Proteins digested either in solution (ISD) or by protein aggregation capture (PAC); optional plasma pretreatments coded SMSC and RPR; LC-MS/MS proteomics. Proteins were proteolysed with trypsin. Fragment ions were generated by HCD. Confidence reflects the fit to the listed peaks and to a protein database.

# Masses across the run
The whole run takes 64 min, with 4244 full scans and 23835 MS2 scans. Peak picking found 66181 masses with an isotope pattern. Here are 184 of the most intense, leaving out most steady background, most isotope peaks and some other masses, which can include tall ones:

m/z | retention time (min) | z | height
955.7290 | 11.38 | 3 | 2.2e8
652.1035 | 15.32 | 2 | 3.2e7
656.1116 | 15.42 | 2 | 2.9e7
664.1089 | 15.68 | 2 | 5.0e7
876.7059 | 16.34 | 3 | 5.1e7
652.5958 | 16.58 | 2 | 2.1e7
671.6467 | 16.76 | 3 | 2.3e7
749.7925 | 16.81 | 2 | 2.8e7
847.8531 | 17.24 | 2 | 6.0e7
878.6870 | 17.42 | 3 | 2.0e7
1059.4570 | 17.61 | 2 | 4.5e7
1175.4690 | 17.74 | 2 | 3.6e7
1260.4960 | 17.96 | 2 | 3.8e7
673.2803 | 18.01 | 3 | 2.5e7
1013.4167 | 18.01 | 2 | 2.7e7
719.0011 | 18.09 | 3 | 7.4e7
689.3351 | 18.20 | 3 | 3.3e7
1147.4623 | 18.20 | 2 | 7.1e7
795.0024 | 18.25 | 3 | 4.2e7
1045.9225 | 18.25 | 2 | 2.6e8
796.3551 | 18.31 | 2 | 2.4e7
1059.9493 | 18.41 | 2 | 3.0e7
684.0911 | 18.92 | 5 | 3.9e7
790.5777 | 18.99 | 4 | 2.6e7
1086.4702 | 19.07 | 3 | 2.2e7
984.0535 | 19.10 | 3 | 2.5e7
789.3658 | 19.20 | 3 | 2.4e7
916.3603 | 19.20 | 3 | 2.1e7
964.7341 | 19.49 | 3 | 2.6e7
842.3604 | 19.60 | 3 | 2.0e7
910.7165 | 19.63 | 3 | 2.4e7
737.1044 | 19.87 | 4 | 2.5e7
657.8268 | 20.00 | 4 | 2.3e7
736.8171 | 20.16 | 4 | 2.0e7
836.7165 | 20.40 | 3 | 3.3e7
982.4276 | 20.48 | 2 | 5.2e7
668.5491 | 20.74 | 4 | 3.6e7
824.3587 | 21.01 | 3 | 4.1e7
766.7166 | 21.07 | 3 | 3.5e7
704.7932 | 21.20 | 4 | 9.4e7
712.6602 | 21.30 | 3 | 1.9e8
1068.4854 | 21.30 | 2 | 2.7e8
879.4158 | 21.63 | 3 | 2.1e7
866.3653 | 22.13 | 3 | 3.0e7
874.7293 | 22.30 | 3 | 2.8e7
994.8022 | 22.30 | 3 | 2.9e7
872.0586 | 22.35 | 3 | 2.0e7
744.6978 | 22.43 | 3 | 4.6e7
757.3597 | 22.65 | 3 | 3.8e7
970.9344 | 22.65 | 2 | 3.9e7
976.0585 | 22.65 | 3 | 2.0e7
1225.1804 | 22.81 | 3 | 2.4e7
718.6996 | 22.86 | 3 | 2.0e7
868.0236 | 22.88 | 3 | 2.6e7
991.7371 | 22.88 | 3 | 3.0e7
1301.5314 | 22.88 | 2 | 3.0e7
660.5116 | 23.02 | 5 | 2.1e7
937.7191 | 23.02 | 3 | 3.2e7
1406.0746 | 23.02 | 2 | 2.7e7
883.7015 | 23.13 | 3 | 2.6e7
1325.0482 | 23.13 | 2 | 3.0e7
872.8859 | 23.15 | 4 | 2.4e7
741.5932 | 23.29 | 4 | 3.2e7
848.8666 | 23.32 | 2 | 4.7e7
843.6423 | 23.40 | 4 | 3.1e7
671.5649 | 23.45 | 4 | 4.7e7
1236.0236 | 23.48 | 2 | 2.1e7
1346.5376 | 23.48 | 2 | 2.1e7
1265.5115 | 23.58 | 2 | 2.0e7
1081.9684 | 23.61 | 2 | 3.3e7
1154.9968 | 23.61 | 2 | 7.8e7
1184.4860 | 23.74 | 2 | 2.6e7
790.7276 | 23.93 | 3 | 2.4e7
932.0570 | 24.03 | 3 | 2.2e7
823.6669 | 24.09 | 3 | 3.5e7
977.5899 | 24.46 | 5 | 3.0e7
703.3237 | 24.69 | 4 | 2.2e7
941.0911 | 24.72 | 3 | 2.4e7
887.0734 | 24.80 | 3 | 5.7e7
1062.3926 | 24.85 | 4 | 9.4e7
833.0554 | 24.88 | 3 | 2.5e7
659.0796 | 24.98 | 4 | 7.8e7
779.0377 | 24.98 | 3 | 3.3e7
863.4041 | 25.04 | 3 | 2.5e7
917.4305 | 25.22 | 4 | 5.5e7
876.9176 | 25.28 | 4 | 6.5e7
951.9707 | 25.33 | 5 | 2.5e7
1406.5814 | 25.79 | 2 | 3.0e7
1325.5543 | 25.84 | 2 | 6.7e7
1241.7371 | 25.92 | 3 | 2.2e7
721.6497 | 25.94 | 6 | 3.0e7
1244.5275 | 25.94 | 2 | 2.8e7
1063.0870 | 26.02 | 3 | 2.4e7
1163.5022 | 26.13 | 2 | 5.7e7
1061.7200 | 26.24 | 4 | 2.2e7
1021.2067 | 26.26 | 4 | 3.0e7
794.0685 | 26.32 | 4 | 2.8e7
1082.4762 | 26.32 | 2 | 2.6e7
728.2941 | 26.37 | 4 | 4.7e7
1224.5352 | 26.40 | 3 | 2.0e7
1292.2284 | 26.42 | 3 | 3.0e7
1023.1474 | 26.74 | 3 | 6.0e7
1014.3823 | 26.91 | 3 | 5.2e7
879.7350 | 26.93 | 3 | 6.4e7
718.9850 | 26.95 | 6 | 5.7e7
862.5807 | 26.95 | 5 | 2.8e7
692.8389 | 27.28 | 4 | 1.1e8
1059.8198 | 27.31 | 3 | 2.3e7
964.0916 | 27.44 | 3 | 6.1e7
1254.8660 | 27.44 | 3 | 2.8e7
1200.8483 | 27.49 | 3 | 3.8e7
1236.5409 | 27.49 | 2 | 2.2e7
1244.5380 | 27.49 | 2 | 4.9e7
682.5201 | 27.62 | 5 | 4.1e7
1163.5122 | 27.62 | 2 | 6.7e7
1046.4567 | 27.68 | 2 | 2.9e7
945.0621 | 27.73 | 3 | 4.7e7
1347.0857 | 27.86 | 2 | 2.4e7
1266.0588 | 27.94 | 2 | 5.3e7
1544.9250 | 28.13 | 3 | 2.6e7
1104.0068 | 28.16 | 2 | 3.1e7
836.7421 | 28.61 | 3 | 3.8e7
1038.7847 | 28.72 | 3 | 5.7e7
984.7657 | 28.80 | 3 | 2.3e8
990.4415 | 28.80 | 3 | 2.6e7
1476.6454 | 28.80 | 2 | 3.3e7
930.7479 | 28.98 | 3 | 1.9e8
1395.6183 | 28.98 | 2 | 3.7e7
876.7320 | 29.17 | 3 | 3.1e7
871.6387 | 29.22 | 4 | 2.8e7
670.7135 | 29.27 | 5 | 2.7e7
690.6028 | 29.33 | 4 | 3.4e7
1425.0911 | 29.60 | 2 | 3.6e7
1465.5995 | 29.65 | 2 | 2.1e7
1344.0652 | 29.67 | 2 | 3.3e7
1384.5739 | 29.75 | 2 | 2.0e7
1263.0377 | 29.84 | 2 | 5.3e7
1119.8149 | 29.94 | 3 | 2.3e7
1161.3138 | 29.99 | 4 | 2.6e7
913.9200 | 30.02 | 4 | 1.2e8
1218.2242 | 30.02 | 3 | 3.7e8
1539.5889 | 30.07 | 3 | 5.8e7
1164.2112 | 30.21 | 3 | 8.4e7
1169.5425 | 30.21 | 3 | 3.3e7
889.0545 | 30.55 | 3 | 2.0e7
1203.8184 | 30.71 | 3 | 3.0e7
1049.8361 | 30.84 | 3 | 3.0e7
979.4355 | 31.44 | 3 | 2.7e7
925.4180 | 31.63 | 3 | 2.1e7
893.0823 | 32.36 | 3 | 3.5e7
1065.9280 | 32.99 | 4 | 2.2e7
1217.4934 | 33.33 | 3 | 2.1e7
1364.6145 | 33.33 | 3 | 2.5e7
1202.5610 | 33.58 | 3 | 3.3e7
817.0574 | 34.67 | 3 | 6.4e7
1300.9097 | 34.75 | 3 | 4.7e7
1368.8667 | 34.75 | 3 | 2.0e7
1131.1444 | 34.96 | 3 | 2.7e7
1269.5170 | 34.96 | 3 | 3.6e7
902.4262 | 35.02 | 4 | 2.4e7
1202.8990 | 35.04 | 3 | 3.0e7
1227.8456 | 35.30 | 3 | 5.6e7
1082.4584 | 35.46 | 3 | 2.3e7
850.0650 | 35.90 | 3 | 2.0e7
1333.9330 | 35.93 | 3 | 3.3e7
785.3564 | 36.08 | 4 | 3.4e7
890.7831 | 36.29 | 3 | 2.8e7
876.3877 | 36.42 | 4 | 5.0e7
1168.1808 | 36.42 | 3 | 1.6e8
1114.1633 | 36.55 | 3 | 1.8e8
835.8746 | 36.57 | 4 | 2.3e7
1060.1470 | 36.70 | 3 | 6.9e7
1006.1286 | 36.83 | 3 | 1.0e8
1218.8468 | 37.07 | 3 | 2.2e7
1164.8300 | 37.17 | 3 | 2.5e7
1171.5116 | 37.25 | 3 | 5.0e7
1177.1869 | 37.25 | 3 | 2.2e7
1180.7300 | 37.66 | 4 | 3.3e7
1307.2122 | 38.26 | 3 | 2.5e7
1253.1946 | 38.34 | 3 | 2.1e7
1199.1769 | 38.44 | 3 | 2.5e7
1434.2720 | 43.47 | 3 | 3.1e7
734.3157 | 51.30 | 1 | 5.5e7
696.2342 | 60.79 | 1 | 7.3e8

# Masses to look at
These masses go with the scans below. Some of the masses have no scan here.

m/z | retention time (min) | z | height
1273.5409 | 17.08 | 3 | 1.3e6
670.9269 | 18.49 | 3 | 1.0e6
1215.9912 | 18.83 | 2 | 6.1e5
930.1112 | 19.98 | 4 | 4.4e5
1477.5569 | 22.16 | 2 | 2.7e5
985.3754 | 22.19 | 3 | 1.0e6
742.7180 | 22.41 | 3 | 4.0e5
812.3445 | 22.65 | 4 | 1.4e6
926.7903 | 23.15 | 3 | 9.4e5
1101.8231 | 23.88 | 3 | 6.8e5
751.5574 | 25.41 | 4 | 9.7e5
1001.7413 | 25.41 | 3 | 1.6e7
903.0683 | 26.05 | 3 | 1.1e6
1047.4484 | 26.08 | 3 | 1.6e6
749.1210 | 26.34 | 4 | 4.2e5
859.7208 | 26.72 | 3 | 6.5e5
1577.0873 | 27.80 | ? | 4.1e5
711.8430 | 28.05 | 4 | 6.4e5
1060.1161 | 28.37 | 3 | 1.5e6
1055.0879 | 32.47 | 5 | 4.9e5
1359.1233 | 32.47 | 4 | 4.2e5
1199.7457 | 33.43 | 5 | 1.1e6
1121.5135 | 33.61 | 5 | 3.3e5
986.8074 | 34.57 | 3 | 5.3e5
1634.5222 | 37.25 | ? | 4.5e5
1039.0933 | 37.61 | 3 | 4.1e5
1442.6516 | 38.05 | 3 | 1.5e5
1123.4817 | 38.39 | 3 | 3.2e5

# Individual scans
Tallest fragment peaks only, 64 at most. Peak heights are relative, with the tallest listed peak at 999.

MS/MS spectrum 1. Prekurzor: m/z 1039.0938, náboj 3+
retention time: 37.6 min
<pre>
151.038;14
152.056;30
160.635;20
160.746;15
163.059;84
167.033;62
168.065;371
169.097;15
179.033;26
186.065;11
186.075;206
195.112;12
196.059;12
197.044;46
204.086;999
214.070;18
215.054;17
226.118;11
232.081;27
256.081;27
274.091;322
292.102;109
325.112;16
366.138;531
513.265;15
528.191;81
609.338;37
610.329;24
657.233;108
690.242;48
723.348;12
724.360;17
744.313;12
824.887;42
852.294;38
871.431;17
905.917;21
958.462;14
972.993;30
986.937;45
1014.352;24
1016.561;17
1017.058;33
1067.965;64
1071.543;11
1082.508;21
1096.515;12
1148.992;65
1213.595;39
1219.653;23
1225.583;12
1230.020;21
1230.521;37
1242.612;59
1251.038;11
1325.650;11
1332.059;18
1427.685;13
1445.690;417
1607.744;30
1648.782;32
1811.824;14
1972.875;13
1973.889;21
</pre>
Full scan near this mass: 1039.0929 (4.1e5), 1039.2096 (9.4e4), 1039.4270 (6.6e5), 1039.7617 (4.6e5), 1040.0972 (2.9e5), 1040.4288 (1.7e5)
Candidate: GN(+1872.65)LSFDWYIK 0.90
What each peak is: 609.338 y4; 724.360 y5; 871.431 y6; 958.462 y7; 1071.543 y8; 1096.515 b9; 168.065 oxonium HexNAc-2H2O; 186.075 oxonium HexNAc-H2O; 204.086 oxonium HexNAc; 274.091 oxonium NeuAc-H2O; 292.102 oxonium NeuAc; 366.138 oxonium HexHexNAc; 528.191 oxonium Hex2HexNAc; 657.233 oxonium HexHexNAcNeuAc; 723.348 Y1²⁺; 824.887 Y2²⁺; 905.917 Y3²⁺; 986.937 Y4²⁺; 1067.965 Y5²⁺; 1242.612 Y0; 1445.690 Y1; 1648.782 Y2; 1972.875 Y4; 1973.889 Y4+i

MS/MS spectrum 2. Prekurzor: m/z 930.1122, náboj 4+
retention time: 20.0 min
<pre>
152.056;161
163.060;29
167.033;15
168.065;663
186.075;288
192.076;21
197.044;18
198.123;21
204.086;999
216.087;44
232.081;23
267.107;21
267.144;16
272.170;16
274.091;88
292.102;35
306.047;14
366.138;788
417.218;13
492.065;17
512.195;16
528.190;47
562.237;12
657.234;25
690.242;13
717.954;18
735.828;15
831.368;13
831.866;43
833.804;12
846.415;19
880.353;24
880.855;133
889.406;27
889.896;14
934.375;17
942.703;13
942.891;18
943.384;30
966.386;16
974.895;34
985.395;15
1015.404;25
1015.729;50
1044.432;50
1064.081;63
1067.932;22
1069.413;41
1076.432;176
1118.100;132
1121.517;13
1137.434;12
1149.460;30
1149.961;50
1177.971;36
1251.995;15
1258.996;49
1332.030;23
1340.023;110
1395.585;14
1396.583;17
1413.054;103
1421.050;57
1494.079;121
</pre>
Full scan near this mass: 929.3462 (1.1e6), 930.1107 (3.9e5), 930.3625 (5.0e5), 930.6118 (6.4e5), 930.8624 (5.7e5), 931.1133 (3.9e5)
Candidate: HEEGHMLNC(+57.02)TC(+57.02)FGQGR with an N-glycan of about 1785 Da, composition not settled 0.90
What each peak is: 417.218 y4; 985.395 y8; 267.107 b2; 168.065 oxonium HexNAc-2H2O; 186.075 oxonium HexNAc-H2O; 204.086 oxonium HexNAc; 366.138 oxonium HexHexNAc; 528.190 oxonium Hex2HexNAc; 1332.030 Y4²⁺; 1413.054 Y5²⁺

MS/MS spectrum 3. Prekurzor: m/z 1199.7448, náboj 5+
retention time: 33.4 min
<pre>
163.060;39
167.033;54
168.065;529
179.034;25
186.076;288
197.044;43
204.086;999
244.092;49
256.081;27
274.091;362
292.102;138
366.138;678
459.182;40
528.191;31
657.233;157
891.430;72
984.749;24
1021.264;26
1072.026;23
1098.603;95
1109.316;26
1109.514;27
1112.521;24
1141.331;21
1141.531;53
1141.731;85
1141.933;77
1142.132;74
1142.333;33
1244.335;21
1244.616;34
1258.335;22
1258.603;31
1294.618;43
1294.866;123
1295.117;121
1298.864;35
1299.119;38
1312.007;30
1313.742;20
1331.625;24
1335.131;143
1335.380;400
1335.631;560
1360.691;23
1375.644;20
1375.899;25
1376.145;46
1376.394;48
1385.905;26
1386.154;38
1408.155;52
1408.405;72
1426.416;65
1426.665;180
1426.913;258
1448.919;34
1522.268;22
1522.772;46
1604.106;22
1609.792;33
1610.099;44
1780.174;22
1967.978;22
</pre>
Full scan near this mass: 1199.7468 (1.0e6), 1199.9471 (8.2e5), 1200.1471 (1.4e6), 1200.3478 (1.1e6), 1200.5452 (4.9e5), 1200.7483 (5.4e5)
Candidate: unidentified

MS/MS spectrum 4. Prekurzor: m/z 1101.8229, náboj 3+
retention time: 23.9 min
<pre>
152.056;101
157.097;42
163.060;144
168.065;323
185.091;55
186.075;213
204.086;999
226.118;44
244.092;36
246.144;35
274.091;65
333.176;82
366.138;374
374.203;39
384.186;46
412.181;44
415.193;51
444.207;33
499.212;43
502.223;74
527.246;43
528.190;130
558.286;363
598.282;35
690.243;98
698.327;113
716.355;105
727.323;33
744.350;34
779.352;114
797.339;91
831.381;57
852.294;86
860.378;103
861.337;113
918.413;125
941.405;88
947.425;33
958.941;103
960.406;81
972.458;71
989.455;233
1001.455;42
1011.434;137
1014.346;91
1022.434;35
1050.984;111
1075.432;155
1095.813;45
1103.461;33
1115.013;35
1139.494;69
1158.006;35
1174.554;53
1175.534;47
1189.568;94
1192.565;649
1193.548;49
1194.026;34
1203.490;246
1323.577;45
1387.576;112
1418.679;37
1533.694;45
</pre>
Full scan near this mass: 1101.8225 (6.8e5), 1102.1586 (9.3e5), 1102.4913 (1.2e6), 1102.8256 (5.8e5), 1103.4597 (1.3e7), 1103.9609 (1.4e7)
Candidate: REESPM(+15.99)DVDQPSPSAQDTQSIASDGTPQGEK 0.99
What each peak is: 333.176 y3; 558.286 y5; 716.355 y7; 831.381 y8; 918.413 y9; 989.455 y10; 1189.568 y12; 1418.679 y14; 1533.694 y15; 958.941 y19²⁺; 1050.984 y21²⁺; 1115.013 y22²⁺; 415.193 b3; 502.223 b4; 861.337 b7; 960.406 b8; 1075.432 b9; 1203.490 b10; 1387.576 b12; 1158.006 b21²⁺; 444.207 y4-NH3; 797.339 b7-CH4SO; 1011.434 b9-CH4SO; 1139.494 b10-CH4SO; 1323.577 b12-CH4SO; 1095.813 p-H2O³⁺; 384.186 int(PSAQ); 412.181 int(PQGE); 499.212 int(PSAQD)

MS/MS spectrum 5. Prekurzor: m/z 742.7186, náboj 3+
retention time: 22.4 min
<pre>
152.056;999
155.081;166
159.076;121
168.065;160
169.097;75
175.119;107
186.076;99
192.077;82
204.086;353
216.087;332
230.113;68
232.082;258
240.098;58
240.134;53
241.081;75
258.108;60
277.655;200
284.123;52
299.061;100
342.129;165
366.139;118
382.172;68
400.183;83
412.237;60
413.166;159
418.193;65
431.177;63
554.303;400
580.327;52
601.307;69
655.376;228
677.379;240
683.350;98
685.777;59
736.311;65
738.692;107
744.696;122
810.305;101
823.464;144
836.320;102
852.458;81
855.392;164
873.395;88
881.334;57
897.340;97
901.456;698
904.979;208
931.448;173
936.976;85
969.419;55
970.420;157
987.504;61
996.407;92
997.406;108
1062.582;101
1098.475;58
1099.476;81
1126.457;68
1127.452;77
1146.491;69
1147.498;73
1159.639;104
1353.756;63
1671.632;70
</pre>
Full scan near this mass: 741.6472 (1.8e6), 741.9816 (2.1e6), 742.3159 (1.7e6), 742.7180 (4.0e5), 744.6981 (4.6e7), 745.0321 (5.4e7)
Candidate: TGASTPEGTAPPPPAAPAPPKGEK 0.90
What each peak is: 655.376 y6; 823.464 y8; 412.237 y8²⁺; 1159.639 y12; 580.327 y12²⁺; 1353.756 y14; 677.379 y14²⁺; 904.979 y19²⁺; 159.076 b2; 230.113 b3; 418.193 b5; 873.395 b10; 400.183 b5-H2O; 240.134 int(PAA); 284.123 int(PEG)

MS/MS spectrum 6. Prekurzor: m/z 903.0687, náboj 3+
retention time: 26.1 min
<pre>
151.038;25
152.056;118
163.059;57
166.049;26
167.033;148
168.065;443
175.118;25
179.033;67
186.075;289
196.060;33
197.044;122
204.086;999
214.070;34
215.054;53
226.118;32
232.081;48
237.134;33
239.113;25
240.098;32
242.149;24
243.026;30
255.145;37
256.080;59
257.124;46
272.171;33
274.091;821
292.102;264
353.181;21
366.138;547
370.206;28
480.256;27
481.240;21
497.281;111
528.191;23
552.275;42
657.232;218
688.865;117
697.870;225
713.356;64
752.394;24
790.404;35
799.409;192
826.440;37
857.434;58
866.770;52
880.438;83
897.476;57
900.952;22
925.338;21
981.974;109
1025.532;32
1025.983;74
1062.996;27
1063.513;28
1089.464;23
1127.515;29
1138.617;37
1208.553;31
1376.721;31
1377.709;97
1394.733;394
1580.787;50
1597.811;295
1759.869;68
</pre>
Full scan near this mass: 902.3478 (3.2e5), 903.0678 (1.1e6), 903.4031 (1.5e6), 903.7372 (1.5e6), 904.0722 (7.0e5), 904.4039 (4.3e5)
Candidate: QQLQALS(+1312.46)EPQPR 0.90
What each peak is: 175.118 y1; 272.171 y2; 497.281 y4; 713.356 y6; 826.440 y7; 897.476 y8; 1025.532 y9; 1138.617 y10; 257.124 b2; 370.206 b3; 255.145 y2-NH3; 239.113 b2-H2O; 240.098 b2-NH3; 353.181 b3-NH3; 480.256 b4-H2O; 481.240 b4-NH3; 552.275 b5-NH3; 752.394 b7-NH3; 168.065 oxonium HexNAc-2H2O; 186.075 oxonium HexNAc-H2O; 204.086 oxonium HexNAc; 274.091 oxonium NeuAc-H2O; 292.102 oxonium NeuAc; 366.138 oxonium HexHexNAc; 528.191 oxonium Hex2HexNAc; 657.232 oxonium HexHexNAcNeuAc; 697.870 Y0²⁺; 799.409 Y1²⁺; 1394.733 Y0; 1597.811 Y1; 226.118 int(PQ); 242.149 int(QL)

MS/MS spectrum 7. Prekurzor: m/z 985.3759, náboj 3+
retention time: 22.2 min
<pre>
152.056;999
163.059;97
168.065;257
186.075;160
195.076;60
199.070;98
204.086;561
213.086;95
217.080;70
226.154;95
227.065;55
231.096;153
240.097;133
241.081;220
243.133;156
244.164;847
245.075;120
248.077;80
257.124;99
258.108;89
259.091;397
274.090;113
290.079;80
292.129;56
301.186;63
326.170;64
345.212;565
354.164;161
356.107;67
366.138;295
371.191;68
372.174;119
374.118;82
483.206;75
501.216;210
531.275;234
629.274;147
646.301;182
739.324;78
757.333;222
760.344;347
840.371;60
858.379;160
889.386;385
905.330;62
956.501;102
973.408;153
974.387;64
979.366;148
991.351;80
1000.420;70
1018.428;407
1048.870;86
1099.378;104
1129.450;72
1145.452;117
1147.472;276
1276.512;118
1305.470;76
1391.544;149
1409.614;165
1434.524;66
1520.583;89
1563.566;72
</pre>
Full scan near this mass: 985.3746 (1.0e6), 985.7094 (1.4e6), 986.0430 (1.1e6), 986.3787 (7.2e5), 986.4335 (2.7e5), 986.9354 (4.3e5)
Candidate: EELEQQTDGDC(+57.02)EEDEEEENDGETPK 0.99
What each peak is: 244.164 y2; 345.212 y3; 531.275 y5; 646.301 y6; 760.344 y7; 889.386 y8; 1018.428 y9; 1147.472 y10; 1276.512 y11; 1391.544 y12; 1520.583 y13; 905.330 y15²⁺; 991.351 y17²⁺; 1048.870 y18²⁺; 259.091 b2; 372.174 b3; 501.216 b4; 629.274 b5; 757.333 b6; 858.379 b7; 973.408 b8; 1145.452 b10; 1434.524 b12; 1563.566 b13; 226.154 y2-H2O; 1000.420 y9-H2O; 1129.450 y10-H2O; 241.081 b2-H2O; 354.164 b3-H2O; 483.206 b4-H2O; 739.324 b6-H2O; 840.371 b7-H2O; 231.096 a2; 979.366 p-H2O³⁺; 199.070 int(TD-H2O); 217.080 int(TD); 227.065 int(ED-H2O); 240.097 int(EQ-H2O); 243.133 int(EL); 245.075 int(ED); 257.124 int(QQ); 258.108 int(EQ); 290.079 int(C(+57.02)E); 356.107 int(EED-H2O); 371.191 int(LEQ); 374.118 int(EED)

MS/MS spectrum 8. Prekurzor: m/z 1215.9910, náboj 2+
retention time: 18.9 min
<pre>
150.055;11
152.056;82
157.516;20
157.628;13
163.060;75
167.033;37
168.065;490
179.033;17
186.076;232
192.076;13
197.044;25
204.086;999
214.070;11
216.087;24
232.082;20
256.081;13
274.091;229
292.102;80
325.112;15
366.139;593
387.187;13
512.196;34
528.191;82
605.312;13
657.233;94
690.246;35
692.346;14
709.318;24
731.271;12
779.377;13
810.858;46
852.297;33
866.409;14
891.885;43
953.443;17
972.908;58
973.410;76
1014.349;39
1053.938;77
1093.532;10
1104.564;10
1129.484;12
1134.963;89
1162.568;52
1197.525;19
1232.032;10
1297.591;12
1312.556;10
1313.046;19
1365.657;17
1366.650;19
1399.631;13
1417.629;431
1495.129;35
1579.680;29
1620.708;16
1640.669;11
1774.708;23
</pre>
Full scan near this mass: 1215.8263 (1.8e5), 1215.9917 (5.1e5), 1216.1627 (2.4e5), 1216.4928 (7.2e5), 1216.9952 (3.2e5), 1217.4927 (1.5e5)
Candidate: FNSSSSSLEEK plus an N-glycan near 1216 Da; its composition is open 0.90
What each peak is: 605.312 y5; 692.346 y6; 779.377 y7; 866.409 y8; 953.443 y9; 387.187 y3-H2O; 168.065 oxonium HexNAc-2H2O; 186.076 oxonium HexNAc-H2O; 204.086 oxonium HexNAc; 366.139 oxonium HexHexNAc; 528.191 oxonium Hex2HexNAc; 709.318 Y1²⁺; 810.858 Y2²⁺; 891.885 Y3²⁺; 972.908 Y4²⁺; 1053.938 Y5²⁺; 1417.629 Y1; 1620.708 Y2; 973.410 Y4²⁺+i

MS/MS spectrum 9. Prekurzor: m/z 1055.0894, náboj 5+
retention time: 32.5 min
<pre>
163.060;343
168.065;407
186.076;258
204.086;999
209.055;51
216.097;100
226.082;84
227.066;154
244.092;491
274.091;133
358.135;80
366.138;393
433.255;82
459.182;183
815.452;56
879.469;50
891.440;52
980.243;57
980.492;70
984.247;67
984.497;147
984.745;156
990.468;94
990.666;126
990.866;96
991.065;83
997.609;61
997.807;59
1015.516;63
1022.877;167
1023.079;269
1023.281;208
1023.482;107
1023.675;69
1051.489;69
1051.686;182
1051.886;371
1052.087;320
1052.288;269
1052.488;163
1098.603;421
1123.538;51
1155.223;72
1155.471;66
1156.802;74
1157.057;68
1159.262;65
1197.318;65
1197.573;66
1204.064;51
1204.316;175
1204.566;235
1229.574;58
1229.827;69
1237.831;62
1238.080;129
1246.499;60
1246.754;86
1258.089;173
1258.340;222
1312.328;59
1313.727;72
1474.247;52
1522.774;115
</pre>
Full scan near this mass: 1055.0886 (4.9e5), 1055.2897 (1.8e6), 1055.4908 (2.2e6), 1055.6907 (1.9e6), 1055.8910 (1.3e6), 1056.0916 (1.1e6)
Candidate: unidentified

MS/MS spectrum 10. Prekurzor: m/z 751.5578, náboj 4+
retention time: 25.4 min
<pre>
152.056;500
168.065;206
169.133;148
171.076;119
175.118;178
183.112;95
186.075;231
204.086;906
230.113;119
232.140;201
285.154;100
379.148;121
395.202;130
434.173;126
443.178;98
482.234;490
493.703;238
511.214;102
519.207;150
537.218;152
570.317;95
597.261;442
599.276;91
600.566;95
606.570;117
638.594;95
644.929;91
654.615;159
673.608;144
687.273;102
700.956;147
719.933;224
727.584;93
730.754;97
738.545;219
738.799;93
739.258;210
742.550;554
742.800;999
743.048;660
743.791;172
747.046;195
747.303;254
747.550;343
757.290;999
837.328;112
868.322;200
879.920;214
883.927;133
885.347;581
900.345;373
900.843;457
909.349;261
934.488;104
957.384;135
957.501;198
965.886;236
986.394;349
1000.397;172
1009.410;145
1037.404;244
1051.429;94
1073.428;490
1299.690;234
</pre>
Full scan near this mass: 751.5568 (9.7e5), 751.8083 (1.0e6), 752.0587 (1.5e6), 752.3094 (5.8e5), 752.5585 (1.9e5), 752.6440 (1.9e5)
Candidate: LGNNEAC(+57.02)SSC(+57.02)HC(+57.02)SPVGSLSTQC(+57.02)DSYGR 0.99
What each peak is: 175.118 y1; 232.140 y2; 395.202 y3; 482.234 y4; 597.261 y5; 757.290 y6; 379.148 y6²⁺; 885.347 y7; 443.178 y7²⁺; 986.394 y8; 493.703 y8²⁺; 1073.428 y9; 537.218 y9²⁺; 285.154 b3; 599.276 b6; 739.258 b13²⁺; 837.328 b15²⁺; 909.349 b17²⁺; 965.886 b18²⁺; 1009.410 b19²⁺; 868.322 y7-NH3; 434.173 y7-H2O²⁺; 511.214 b5-NH3; 730.754 b13-NH3²⁺; 900.345 b17-H2O²⁺; 900.843 b17-NH3²⁺; 957.384 b18-NH3²⁺; 1000.397 b19-H2O²⁺; 747.046 p-H2O⁴⁺; 747.303 p-NH3⁴⁺; 230.113 int(TQ); 747.550 p-NH3⁴⁺+i

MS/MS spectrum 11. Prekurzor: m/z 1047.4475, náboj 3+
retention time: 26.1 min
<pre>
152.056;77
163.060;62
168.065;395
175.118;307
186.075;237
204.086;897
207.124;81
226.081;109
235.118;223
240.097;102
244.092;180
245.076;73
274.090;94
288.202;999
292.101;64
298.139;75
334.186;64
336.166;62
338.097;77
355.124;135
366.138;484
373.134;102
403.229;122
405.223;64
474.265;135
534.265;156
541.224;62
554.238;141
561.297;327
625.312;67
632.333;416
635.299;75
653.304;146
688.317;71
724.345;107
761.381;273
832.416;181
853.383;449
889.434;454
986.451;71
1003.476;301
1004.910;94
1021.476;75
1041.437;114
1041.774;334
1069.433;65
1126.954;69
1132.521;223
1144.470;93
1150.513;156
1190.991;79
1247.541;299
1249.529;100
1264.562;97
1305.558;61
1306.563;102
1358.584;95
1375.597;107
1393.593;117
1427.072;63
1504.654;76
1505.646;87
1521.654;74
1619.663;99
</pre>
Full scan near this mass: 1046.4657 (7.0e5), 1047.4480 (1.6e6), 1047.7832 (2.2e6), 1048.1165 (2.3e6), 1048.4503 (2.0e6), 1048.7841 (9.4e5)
Candidate: MSTPHVAEPAENEQDEQDENGAEASADLR 0.99
What each peak is: 175.118 y1; 288.202 y2; 403.229 y3; 474.265 y4; 561.297 y5; 632.333 y6; 761.381 y7; 832.416 y8; 889.434 y9; 1003.476 y10; 1132.521 y11; 1247.541 y12; 1375.597 y13; 688.317 y13²⁺; 1504.654 y14; 1619.663 y15; 1144.470 y21²⁺; 554.238 b5; 653.304 b6; 724.345 b7; 853.383 b8; 1021.476 b10; 1150.513 b11; 1264.562 b12; 1393.593 b13; 1521.654 b14; 1004.910 b18²⁺; 1069.433 b19²⁺; 1427.072 b27²⁺; 986.451 y10-NH3; 1358.584 y13-NH3; 635.299 b6-H2O; 625.312 a6; 1041.437 p-H2O³⁺; 1041.774 p-NH3³⁺; 207.124 int(PH-CO); 226.081 int(EN-H2O); 235.118 int(PH); 244.092 int(EN); 245.076 int(DE); 298.139 int(AEP); 334.186 int(PHV); 336.166 int(TPH); 355.124 int(ENE-H2O); 373.134 int(ENE); 405.223 int(PHVA); 534.265 int(PHVAE); 541.224 int(PAENE); 1505.646 y14+i

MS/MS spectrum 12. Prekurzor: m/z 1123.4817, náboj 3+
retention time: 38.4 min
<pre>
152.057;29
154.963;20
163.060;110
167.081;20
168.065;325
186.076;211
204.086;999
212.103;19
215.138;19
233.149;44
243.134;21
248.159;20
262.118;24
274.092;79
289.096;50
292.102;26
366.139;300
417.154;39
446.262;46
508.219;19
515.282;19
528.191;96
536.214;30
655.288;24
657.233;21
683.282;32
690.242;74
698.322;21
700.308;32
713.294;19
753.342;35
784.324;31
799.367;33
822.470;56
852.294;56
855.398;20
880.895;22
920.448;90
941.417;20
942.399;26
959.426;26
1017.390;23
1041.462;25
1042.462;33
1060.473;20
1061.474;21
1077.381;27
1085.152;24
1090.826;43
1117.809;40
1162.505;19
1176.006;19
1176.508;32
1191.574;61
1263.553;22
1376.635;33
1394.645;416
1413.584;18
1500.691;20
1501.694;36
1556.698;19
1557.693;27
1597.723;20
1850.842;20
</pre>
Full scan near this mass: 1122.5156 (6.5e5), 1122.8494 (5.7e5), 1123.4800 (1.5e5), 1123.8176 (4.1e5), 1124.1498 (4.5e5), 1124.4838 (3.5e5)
Candidate: C(+57.02)QQPRT(+79.97)PS(+79.97)PLVLEGTIEQSS(+79.97)PPLS(+79.97)PTTK 0.45 / C(+57.02)QQPRT(+79.97)PSPLVLEGTIEQS(+79.97)S(+79.97)PPLS(+79.97)PTTK 0.10 / C(+57.02)QQPRT(+79.97)PS(+79.97)PLVLEGTIEQS(+79.97)SPPLS(+79.97)PTTK 0.10 / C(+57.02)QQPRTPS(+79.97)PLVLEGTIEQS(+79.97)S(+79.97)PPLS(+79.97)PTTK 0.10
Too few site-determining ions to place the modification firmly.
What each peak is (best match): 248.159 y2; 446.262 y4; 920.448 y8; 289.096 b2; 417.154 b3; 515.282 y5-H3PO4; 822.470 y8-H3PO4; 1413.584 y12-H2O; 753.342 b6-H3PO4; 1017.390 b8-H3PO4; 1176.006 b20-H3PO4²⁺; 1090.826 p-H3PO4³⁺; 1117.809 p-NH3³⁺; 1176.508 b20-H3PO4²⁺+i

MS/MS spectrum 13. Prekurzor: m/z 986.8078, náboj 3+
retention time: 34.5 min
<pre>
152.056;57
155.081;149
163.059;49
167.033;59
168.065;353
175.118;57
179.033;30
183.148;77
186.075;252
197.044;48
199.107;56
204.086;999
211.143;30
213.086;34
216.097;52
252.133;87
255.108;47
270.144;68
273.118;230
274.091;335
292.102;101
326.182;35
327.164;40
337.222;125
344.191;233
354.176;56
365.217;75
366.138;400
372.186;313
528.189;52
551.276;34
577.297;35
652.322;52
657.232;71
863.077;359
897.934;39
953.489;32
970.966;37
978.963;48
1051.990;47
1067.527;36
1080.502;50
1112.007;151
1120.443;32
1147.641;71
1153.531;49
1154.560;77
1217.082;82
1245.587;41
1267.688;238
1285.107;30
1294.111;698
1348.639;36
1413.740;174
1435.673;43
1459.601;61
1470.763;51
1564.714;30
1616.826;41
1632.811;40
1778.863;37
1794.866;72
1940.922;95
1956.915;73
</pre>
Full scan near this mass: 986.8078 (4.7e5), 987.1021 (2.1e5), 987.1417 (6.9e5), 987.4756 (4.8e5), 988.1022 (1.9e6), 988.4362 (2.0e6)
Candidate: SGAGVPGPLPDFGLEESGHSNSTITTSSTR 0.99
What each peak is: 175.118 y1; 551.276 y5; 652.322 y6; 953.489 y9; 1067.527 y10; 1154.560 y11; 1348.639 y13; 1435.673 y14; 1564.714 y15; 1112.007 y21²⁺; 1217.082 y23²⁺; 1245.587 y24²⁺; 1294.111 y25²⁺; 216.097 b3; 273.118 b4; 372.186 b5; 1285.107 y25-H2O²⁺; 255.108 b4-H2O; 354.176 b5-H2O; 344.191 a5; 252.133 int(PGP); 365.217 int(PGPL); 577.297 int(PGPLPD)

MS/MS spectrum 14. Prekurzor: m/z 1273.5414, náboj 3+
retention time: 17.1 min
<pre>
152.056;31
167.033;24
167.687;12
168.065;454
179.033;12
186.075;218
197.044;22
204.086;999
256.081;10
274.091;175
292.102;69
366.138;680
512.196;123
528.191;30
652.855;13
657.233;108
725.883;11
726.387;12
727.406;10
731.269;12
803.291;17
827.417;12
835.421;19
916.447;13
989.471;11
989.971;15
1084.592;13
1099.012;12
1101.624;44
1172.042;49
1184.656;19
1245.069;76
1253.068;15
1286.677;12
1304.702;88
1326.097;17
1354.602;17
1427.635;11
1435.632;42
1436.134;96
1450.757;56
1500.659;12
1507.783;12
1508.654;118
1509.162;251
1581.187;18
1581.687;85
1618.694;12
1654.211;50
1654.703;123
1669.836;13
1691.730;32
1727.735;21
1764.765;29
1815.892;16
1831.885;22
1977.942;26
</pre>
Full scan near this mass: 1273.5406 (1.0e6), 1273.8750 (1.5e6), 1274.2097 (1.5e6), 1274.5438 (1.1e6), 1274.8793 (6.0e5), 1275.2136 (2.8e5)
Candidate: none found

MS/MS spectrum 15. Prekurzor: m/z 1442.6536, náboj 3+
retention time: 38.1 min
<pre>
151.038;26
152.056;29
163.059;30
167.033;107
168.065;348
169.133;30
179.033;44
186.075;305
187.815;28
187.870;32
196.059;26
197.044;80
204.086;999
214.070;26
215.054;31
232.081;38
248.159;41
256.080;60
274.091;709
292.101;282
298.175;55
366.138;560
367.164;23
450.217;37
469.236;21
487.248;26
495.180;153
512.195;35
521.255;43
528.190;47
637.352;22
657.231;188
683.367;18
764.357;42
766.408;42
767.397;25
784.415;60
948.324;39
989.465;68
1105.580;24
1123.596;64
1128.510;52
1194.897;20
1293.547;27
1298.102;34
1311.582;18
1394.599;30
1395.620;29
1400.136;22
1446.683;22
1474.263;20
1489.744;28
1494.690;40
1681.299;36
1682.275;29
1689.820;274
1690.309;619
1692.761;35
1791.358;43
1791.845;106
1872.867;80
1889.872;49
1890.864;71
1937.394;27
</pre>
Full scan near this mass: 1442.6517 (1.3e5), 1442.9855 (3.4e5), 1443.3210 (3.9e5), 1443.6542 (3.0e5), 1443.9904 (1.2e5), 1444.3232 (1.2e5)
Candidate: no confident match

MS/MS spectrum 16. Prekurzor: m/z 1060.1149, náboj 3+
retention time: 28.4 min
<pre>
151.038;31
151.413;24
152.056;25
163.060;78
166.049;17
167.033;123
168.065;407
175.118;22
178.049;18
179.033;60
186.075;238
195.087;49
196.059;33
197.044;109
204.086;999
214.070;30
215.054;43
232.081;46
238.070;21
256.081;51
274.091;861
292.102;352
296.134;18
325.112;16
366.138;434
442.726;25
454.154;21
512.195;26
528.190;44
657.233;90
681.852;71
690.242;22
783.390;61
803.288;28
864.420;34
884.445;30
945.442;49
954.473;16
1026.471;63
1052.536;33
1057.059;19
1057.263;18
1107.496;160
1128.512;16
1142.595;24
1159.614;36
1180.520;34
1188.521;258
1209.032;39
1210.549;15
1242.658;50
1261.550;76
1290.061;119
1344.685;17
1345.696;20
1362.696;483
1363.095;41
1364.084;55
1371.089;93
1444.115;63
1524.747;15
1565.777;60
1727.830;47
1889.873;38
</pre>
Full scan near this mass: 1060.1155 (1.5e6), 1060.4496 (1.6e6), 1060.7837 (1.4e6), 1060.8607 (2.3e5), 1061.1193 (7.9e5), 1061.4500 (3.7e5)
Candidate: GHTLTLN(+2018.71)FTR 0.90
What each peak is: 175.118 y1; 195.087 b2; 296.134 b3; 884.445 b8; 168.065 oxonium HexNAc-2H2O; 186.075 oxonium HexNAc-H2O; 204.086 oxonium HexNAc; 274.091 oxonium NeuAc-H2O; 292.102 oxonium NeuAc; 366.138 oxonium HexHexNAc; 512.195 oxonium HexHexNAcFuc; 528.190 oxonium Hex2HexNAc; 657.233 oxonium HexHexNAcNeuAc; 681.852 Y1²⁺; 783.390 Y2²⁺; 864.420 Y3²⁺; 945.442 Y4²⁺; 1026.471 Y5²⁺; 1159.614 Y0; 1362.696 Y1; 1565.777 Y2; 1727.830 Y3; 1889.873 Y4

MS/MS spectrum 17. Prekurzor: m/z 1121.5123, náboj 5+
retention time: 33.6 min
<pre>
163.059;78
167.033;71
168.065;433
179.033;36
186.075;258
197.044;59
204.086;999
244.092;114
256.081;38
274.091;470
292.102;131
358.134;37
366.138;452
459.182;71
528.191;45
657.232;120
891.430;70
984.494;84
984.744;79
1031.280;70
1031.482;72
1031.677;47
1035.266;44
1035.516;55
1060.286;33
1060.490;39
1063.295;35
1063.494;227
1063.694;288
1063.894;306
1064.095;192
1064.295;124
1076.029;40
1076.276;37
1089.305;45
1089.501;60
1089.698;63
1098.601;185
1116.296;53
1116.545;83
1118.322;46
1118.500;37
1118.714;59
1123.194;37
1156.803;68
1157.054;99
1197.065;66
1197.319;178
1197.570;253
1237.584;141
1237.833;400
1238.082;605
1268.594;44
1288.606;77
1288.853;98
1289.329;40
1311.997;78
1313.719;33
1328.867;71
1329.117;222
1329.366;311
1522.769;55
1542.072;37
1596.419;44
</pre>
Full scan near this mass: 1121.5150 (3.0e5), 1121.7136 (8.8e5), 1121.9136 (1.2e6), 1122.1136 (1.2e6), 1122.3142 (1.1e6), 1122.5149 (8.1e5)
Candidate: no reliable match

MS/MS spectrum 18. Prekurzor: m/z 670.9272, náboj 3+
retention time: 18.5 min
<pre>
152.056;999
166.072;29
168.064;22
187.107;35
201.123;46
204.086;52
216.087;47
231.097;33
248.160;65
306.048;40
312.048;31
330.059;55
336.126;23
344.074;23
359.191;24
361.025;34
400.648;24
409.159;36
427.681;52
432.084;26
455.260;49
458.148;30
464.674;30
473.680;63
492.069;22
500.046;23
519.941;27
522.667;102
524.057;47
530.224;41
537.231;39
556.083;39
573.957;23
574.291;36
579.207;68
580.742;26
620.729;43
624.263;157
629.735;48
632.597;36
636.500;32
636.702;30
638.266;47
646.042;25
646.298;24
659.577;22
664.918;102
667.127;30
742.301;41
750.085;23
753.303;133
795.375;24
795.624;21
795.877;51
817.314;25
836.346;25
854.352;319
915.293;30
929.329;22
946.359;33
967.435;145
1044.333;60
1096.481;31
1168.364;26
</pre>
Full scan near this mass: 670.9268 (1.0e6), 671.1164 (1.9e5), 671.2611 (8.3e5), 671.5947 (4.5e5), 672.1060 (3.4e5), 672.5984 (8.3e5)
Candidate: C(+57.02)SKES(+79.97)NEELTESC(+57.02)ETK 0.65 / C(+57.02)S(+79.97)KESNEELTESC(+57.02)ETK 0.25
Too few site-determining ions to place the modification firmly.
What each peak is (best match): 248.160 y2; 537.231 y4; 624.263 y5; 753.303 y6; 854.352 y7; 427.681 y7²⁺; 967.435 y8; 1096.481 y9; 915.293 b7; 458.148 b7²⁺; 1044.333 b8; 522.667 b8²⁺; 579.207 b9²⁺; 629.735 b10²⁺; 359.191 y3-H2O; 836.346 y7-H2O; 817.314 b7-H3PO4; 409.159 b7-H3PO4²⁺; 946.359 b8-H3PO4; 473.680 b8-H3PO4²⁺; 530.224 b9-H3PO4²⁺; 580.742 b10-H3PO4²⁺; 620.729 b10-H2O²⁺; 638.266 p-H3PO4³⁺; 664.918 p-H2O³⁺; 231.097 int(TE)

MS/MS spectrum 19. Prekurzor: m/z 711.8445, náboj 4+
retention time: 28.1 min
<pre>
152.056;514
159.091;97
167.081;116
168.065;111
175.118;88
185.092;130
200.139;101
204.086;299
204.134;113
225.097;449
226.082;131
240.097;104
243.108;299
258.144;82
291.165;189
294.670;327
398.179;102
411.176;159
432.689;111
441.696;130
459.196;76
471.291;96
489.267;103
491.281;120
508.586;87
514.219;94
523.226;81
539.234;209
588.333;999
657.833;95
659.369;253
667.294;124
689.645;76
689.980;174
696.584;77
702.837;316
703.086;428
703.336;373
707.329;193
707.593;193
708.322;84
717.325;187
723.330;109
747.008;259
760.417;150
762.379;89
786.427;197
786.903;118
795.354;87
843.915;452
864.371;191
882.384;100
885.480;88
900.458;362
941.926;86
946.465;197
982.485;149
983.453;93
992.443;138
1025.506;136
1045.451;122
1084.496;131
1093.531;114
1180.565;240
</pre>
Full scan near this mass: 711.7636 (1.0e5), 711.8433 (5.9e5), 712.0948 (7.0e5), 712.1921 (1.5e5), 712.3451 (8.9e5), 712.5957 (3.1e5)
Candidate: SHWQQQSYLDSGIHSGATTTAPSLSGK 0.99
What each peak is: 204.134 y2; 291.165 y3; 491.281 y5; 588.333 y6; 294.670 y6²⁺; 659.369 y7; 760.417 y8; 657.833 y14²⁺; 843.915 y18²⁺; 900.458 y19²⁺; 1025.506 y21²⁺; 225.097 b2; 411.176 b3; 539.234 b4; 667.294 b5; 795.354 b6; 398.179 b6²⁺; 882.384 b7; 441.696 b7²⁺; 1045.451 b8; 523.226 b8²⁺; 941.926 b17²⁺; 992.443 b18²⁺; 864.371 b7-H2O; 432.689 b7-H2O²⁺; 514.219 b8-H2O²⁺; 1084.496 b20-H2O²⁺; 167.081 int(PS-H2O); 185.092 int(PS); 258.144 int(SGI); 159.091 W immonium

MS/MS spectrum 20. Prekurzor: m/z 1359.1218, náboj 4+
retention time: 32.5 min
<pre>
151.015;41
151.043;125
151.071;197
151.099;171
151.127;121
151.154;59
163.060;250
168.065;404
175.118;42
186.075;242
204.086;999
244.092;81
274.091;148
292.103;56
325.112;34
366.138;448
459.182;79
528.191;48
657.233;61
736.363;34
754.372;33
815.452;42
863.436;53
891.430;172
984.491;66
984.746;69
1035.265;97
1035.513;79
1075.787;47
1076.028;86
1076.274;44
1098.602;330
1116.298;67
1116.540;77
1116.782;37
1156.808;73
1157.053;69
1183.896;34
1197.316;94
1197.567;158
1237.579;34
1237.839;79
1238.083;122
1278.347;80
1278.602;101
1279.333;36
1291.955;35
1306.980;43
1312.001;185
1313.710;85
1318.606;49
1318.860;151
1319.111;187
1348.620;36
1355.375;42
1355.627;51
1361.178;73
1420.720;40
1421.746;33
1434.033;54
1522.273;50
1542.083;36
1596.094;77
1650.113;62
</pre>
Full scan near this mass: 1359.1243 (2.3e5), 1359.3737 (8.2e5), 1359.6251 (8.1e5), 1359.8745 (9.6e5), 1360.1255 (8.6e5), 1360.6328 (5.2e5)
Candidate: unassigned

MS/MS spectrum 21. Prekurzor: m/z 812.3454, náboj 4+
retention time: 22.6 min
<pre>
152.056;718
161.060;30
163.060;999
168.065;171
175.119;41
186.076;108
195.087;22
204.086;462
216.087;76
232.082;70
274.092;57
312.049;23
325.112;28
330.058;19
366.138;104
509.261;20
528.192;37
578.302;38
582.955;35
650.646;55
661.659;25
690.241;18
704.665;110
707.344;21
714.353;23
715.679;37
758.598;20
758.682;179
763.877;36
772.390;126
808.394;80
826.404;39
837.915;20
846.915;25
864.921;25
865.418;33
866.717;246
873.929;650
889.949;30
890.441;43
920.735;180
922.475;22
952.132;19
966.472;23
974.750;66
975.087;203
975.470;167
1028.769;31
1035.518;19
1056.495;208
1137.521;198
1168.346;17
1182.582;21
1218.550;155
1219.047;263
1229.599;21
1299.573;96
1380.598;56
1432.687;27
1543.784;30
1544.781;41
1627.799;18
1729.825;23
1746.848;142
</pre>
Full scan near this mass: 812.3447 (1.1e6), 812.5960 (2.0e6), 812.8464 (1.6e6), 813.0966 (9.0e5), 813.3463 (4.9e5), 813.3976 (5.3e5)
Candidate: KWGHN(+1702.58)ITEFQQR 0.90
What each peak is: 175.119 y1; 578.302 y4; 707.344 y5; 808.394 y6; 1035.518 y8; 1229.599 y10; 509.261 b4; 966.472 b8; 168.065 oxonium HexNAc-2H2O; 186.076 oxonium HexNAc-H2O; 204.086 oxonium HexNAc; 366.138 oxonium HexHexNAc; 528.192 oxonium Hex2HexNAc; 582.955 Y1³⁺; 650.646 Y2³⁺; 704.665 Y3³⁺; 758.682 Y4³⁺; 772.390 Y0²⁺; 873.929 Y1²⁺; 975.470 Y2²⁺; 1056.495 Y3²⁺; 1137.521 Y4²⁺; 1218.550 Y5²⁺; 1543.784 Y0; 1746.848 Y1; 195.087 int(GH); 1219.047 Y5²⁺+i; 1544.781 Y0+i

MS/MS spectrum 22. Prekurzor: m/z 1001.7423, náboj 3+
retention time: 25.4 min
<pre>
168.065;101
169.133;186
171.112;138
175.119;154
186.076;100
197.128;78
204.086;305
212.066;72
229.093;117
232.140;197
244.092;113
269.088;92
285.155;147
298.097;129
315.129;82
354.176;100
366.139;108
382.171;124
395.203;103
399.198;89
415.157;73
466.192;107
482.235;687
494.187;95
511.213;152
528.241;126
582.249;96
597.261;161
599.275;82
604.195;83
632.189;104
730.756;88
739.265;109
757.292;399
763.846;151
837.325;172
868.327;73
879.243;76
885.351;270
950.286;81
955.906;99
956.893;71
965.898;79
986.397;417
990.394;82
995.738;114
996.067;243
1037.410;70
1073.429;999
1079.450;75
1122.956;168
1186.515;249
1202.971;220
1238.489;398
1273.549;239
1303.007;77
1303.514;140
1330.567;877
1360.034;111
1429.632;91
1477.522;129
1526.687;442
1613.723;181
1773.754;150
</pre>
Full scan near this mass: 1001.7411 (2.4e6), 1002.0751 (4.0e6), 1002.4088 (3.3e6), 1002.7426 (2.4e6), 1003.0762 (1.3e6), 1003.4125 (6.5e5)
The same neutral mass as scan 10, in a different charge state and at about the same time. The peaks in common include that scan's y2, y3, y4, y5, y6, y7, y8 and y9.
Candidate: LGNNEAC(+57.02)SSC(+57.02)HC(+57.02)SPVGSLSTQC(+57.02)DSYGR 0.99
What each peak is: 175.119 y1; 232.140 y2; 395.203 y3; 482.235 y4; 597.261 y5; 757.292 y6; 885.351 y7; 986.397 y8; 1073.429 y9; 1186.515 y10; 1273.549 y11; 1330.567 y12; 1429.632 y13; 1526.687 y14; 763.846 y14²⁺; 1613.723 y15; 1773.754 y16; 955.906 y17²⁺; 1122.956 y20²⁺; 1202.971 y21²⁺; 1238.489 y22²⁺; 1303.007 y23²⁺; 1360.034 y24²⁺; 171.112 b2; 285.155 b3; 399.198 b4; 528.241 b5; 599.275 b6; 1477.522 b13; 739.265 b13²⁺; 837.325 b15²⁺; 965.898 b18²⁺; 868.327 y7-NH3; 382.171 b4-NH3; 511.213 b5-NH3; 582.249 b6-NH3; 730.756 b13-NH3²⁺; 956.893 b18-H2O²⁺; 995.738 p-H2O³⁺; 996.067 p-NH3³⁺; 169.133 int(PV-CO); 197.128 int(PV); 229.093 int(NN); 244.092 int(NE); 298.097 int(C(+57.02)H); 315.129 int(NEA); 415.157 int(GNNE); 1303.514 y23²⁺+i

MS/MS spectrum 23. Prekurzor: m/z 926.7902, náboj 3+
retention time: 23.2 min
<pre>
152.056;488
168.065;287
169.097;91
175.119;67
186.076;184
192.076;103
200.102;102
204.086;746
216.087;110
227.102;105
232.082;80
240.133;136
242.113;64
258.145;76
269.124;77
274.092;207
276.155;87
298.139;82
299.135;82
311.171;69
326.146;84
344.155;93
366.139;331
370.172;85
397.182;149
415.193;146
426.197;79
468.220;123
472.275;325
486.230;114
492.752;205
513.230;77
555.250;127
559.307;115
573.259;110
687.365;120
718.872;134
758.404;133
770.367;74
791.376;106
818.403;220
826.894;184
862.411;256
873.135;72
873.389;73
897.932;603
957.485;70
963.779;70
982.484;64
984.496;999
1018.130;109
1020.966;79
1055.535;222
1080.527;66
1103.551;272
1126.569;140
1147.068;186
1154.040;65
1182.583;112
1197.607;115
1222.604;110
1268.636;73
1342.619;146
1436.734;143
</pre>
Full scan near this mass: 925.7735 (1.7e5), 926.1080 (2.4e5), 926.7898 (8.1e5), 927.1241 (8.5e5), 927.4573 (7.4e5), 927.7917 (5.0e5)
Candidate: AAGSGAASPSAAEKGEPAAAAAPEAGASPVEK 0.99
What each peak is: 276.155 y2; 472.275 y4; 559.307 y5; 687.365 y7; 758.404 y8; 984.496 y10; 492.752 y10²⁺; 1055.535 y11; 1126.569 y12; 1197.607 y13; 1268.636 y14; 1436.734 y16; 718.872 y16²⁺; 1103.551 y24²⁺; 1147.068 y25²⁺; 1182.583 y26²⁺; 200.102 b3; 344.155 b5; 415.193 b6; 486.230 b7; 573.259 b8; 1342.619 b16; 791.376 b19²⁺; 826.894 b20²⁺; 862.411 b21²⁺; 897.932 b22²⁺; 1154.040 b28²⁺; 258.145 y2-H2O; 269.124 b4-H2O; 326.146 b5-H2O; 397.182 b6-H2O; 468.220 b7-H2O; 555.250 b8-H2O; 169.097 int(PA); 227.102 int(EP); 240.133 int(PAA); 298.139 int(EPA); 311.171 int(PAAA); 426.197 int(PEAGA); 513.230 int(PEAGAS)

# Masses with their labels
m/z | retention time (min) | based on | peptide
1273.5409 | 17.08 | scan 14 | not assigned
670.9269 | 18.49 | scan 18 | C(+57.02)SKES(+79.97)NEELTESC(+57.02)ETK (site uncertain)
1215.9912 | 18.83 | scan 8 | FNSSSSSLEEK with an N-glycan of about 1216 Da, composition not settled
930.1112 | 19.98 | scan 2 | HEEGHMLNC(+57.02)TC(+57.02)FGQGR carrying about 1785 Da of N-glycan of unsettled composition
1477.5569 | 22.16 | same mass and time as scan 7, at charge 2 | EELEQQTDGDC(+57.02)EEDEEEENDGETPK
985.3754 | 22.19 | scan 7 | EELEQQTDGDC(+57.02)EEDEEEENDGETPK
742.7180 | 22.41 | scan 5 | TGASTPEGTAPPPPAAPAPPKGEK
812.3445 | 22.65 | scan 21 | KWGHN(+1702.58)ITEFQQR
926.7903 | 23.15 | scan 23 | AAGSGAASPSAAEKGEPAAAAAPEAGASPVEK
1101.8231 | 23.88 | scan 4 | REESPM(+15.99)DVDQPSPSAQDTQSIASDGTPQGEK
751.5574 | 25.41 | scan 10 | LGNNEAC(+57.02)SSC(+57.02)HC(+57.02)SPVGSLSTQC(+57.02)DSYGR
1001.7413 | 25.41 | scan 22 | LGNNEAC(+57.02)SSC(+57.02)HC(+57.02)SPVGSLSTQC(+57.02)DSYGR
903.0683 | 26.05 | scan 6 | QQLQALS(+1312.46)EPQPR
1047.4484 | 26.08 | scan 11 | MSTPHVAEPAENEQDEQDENGAEASADLR
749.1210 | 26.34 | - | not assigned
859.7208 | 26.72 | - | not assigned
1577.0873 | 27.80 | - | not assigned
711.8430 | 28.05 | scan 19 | SHWQQQSYLDSGIHSGATTTAPSLSGK
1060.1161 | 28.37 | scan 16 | GHTLTLN(+2018.71)FTR
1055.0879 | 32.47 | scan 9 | not assigned
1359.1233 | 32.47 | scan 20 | not assigned
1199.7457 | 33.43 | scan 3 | not assigned
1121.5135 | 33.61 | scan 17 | not assigned
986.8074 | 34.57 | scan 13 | SGAGVPGPLPDFGLEESGHSNSTITTSSTR
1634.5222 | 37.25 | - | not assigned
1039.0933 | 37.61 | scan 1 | GN(+1872.65)LSFDWYIK
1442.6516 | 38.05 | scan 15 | not assigned
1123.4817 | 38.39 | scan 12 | C(+57.02)QQPRT(+79.97)PS(+79.97)PLVLEGTIEQSS(+79.97)PPLS(+79.97)PTTK (only a guess)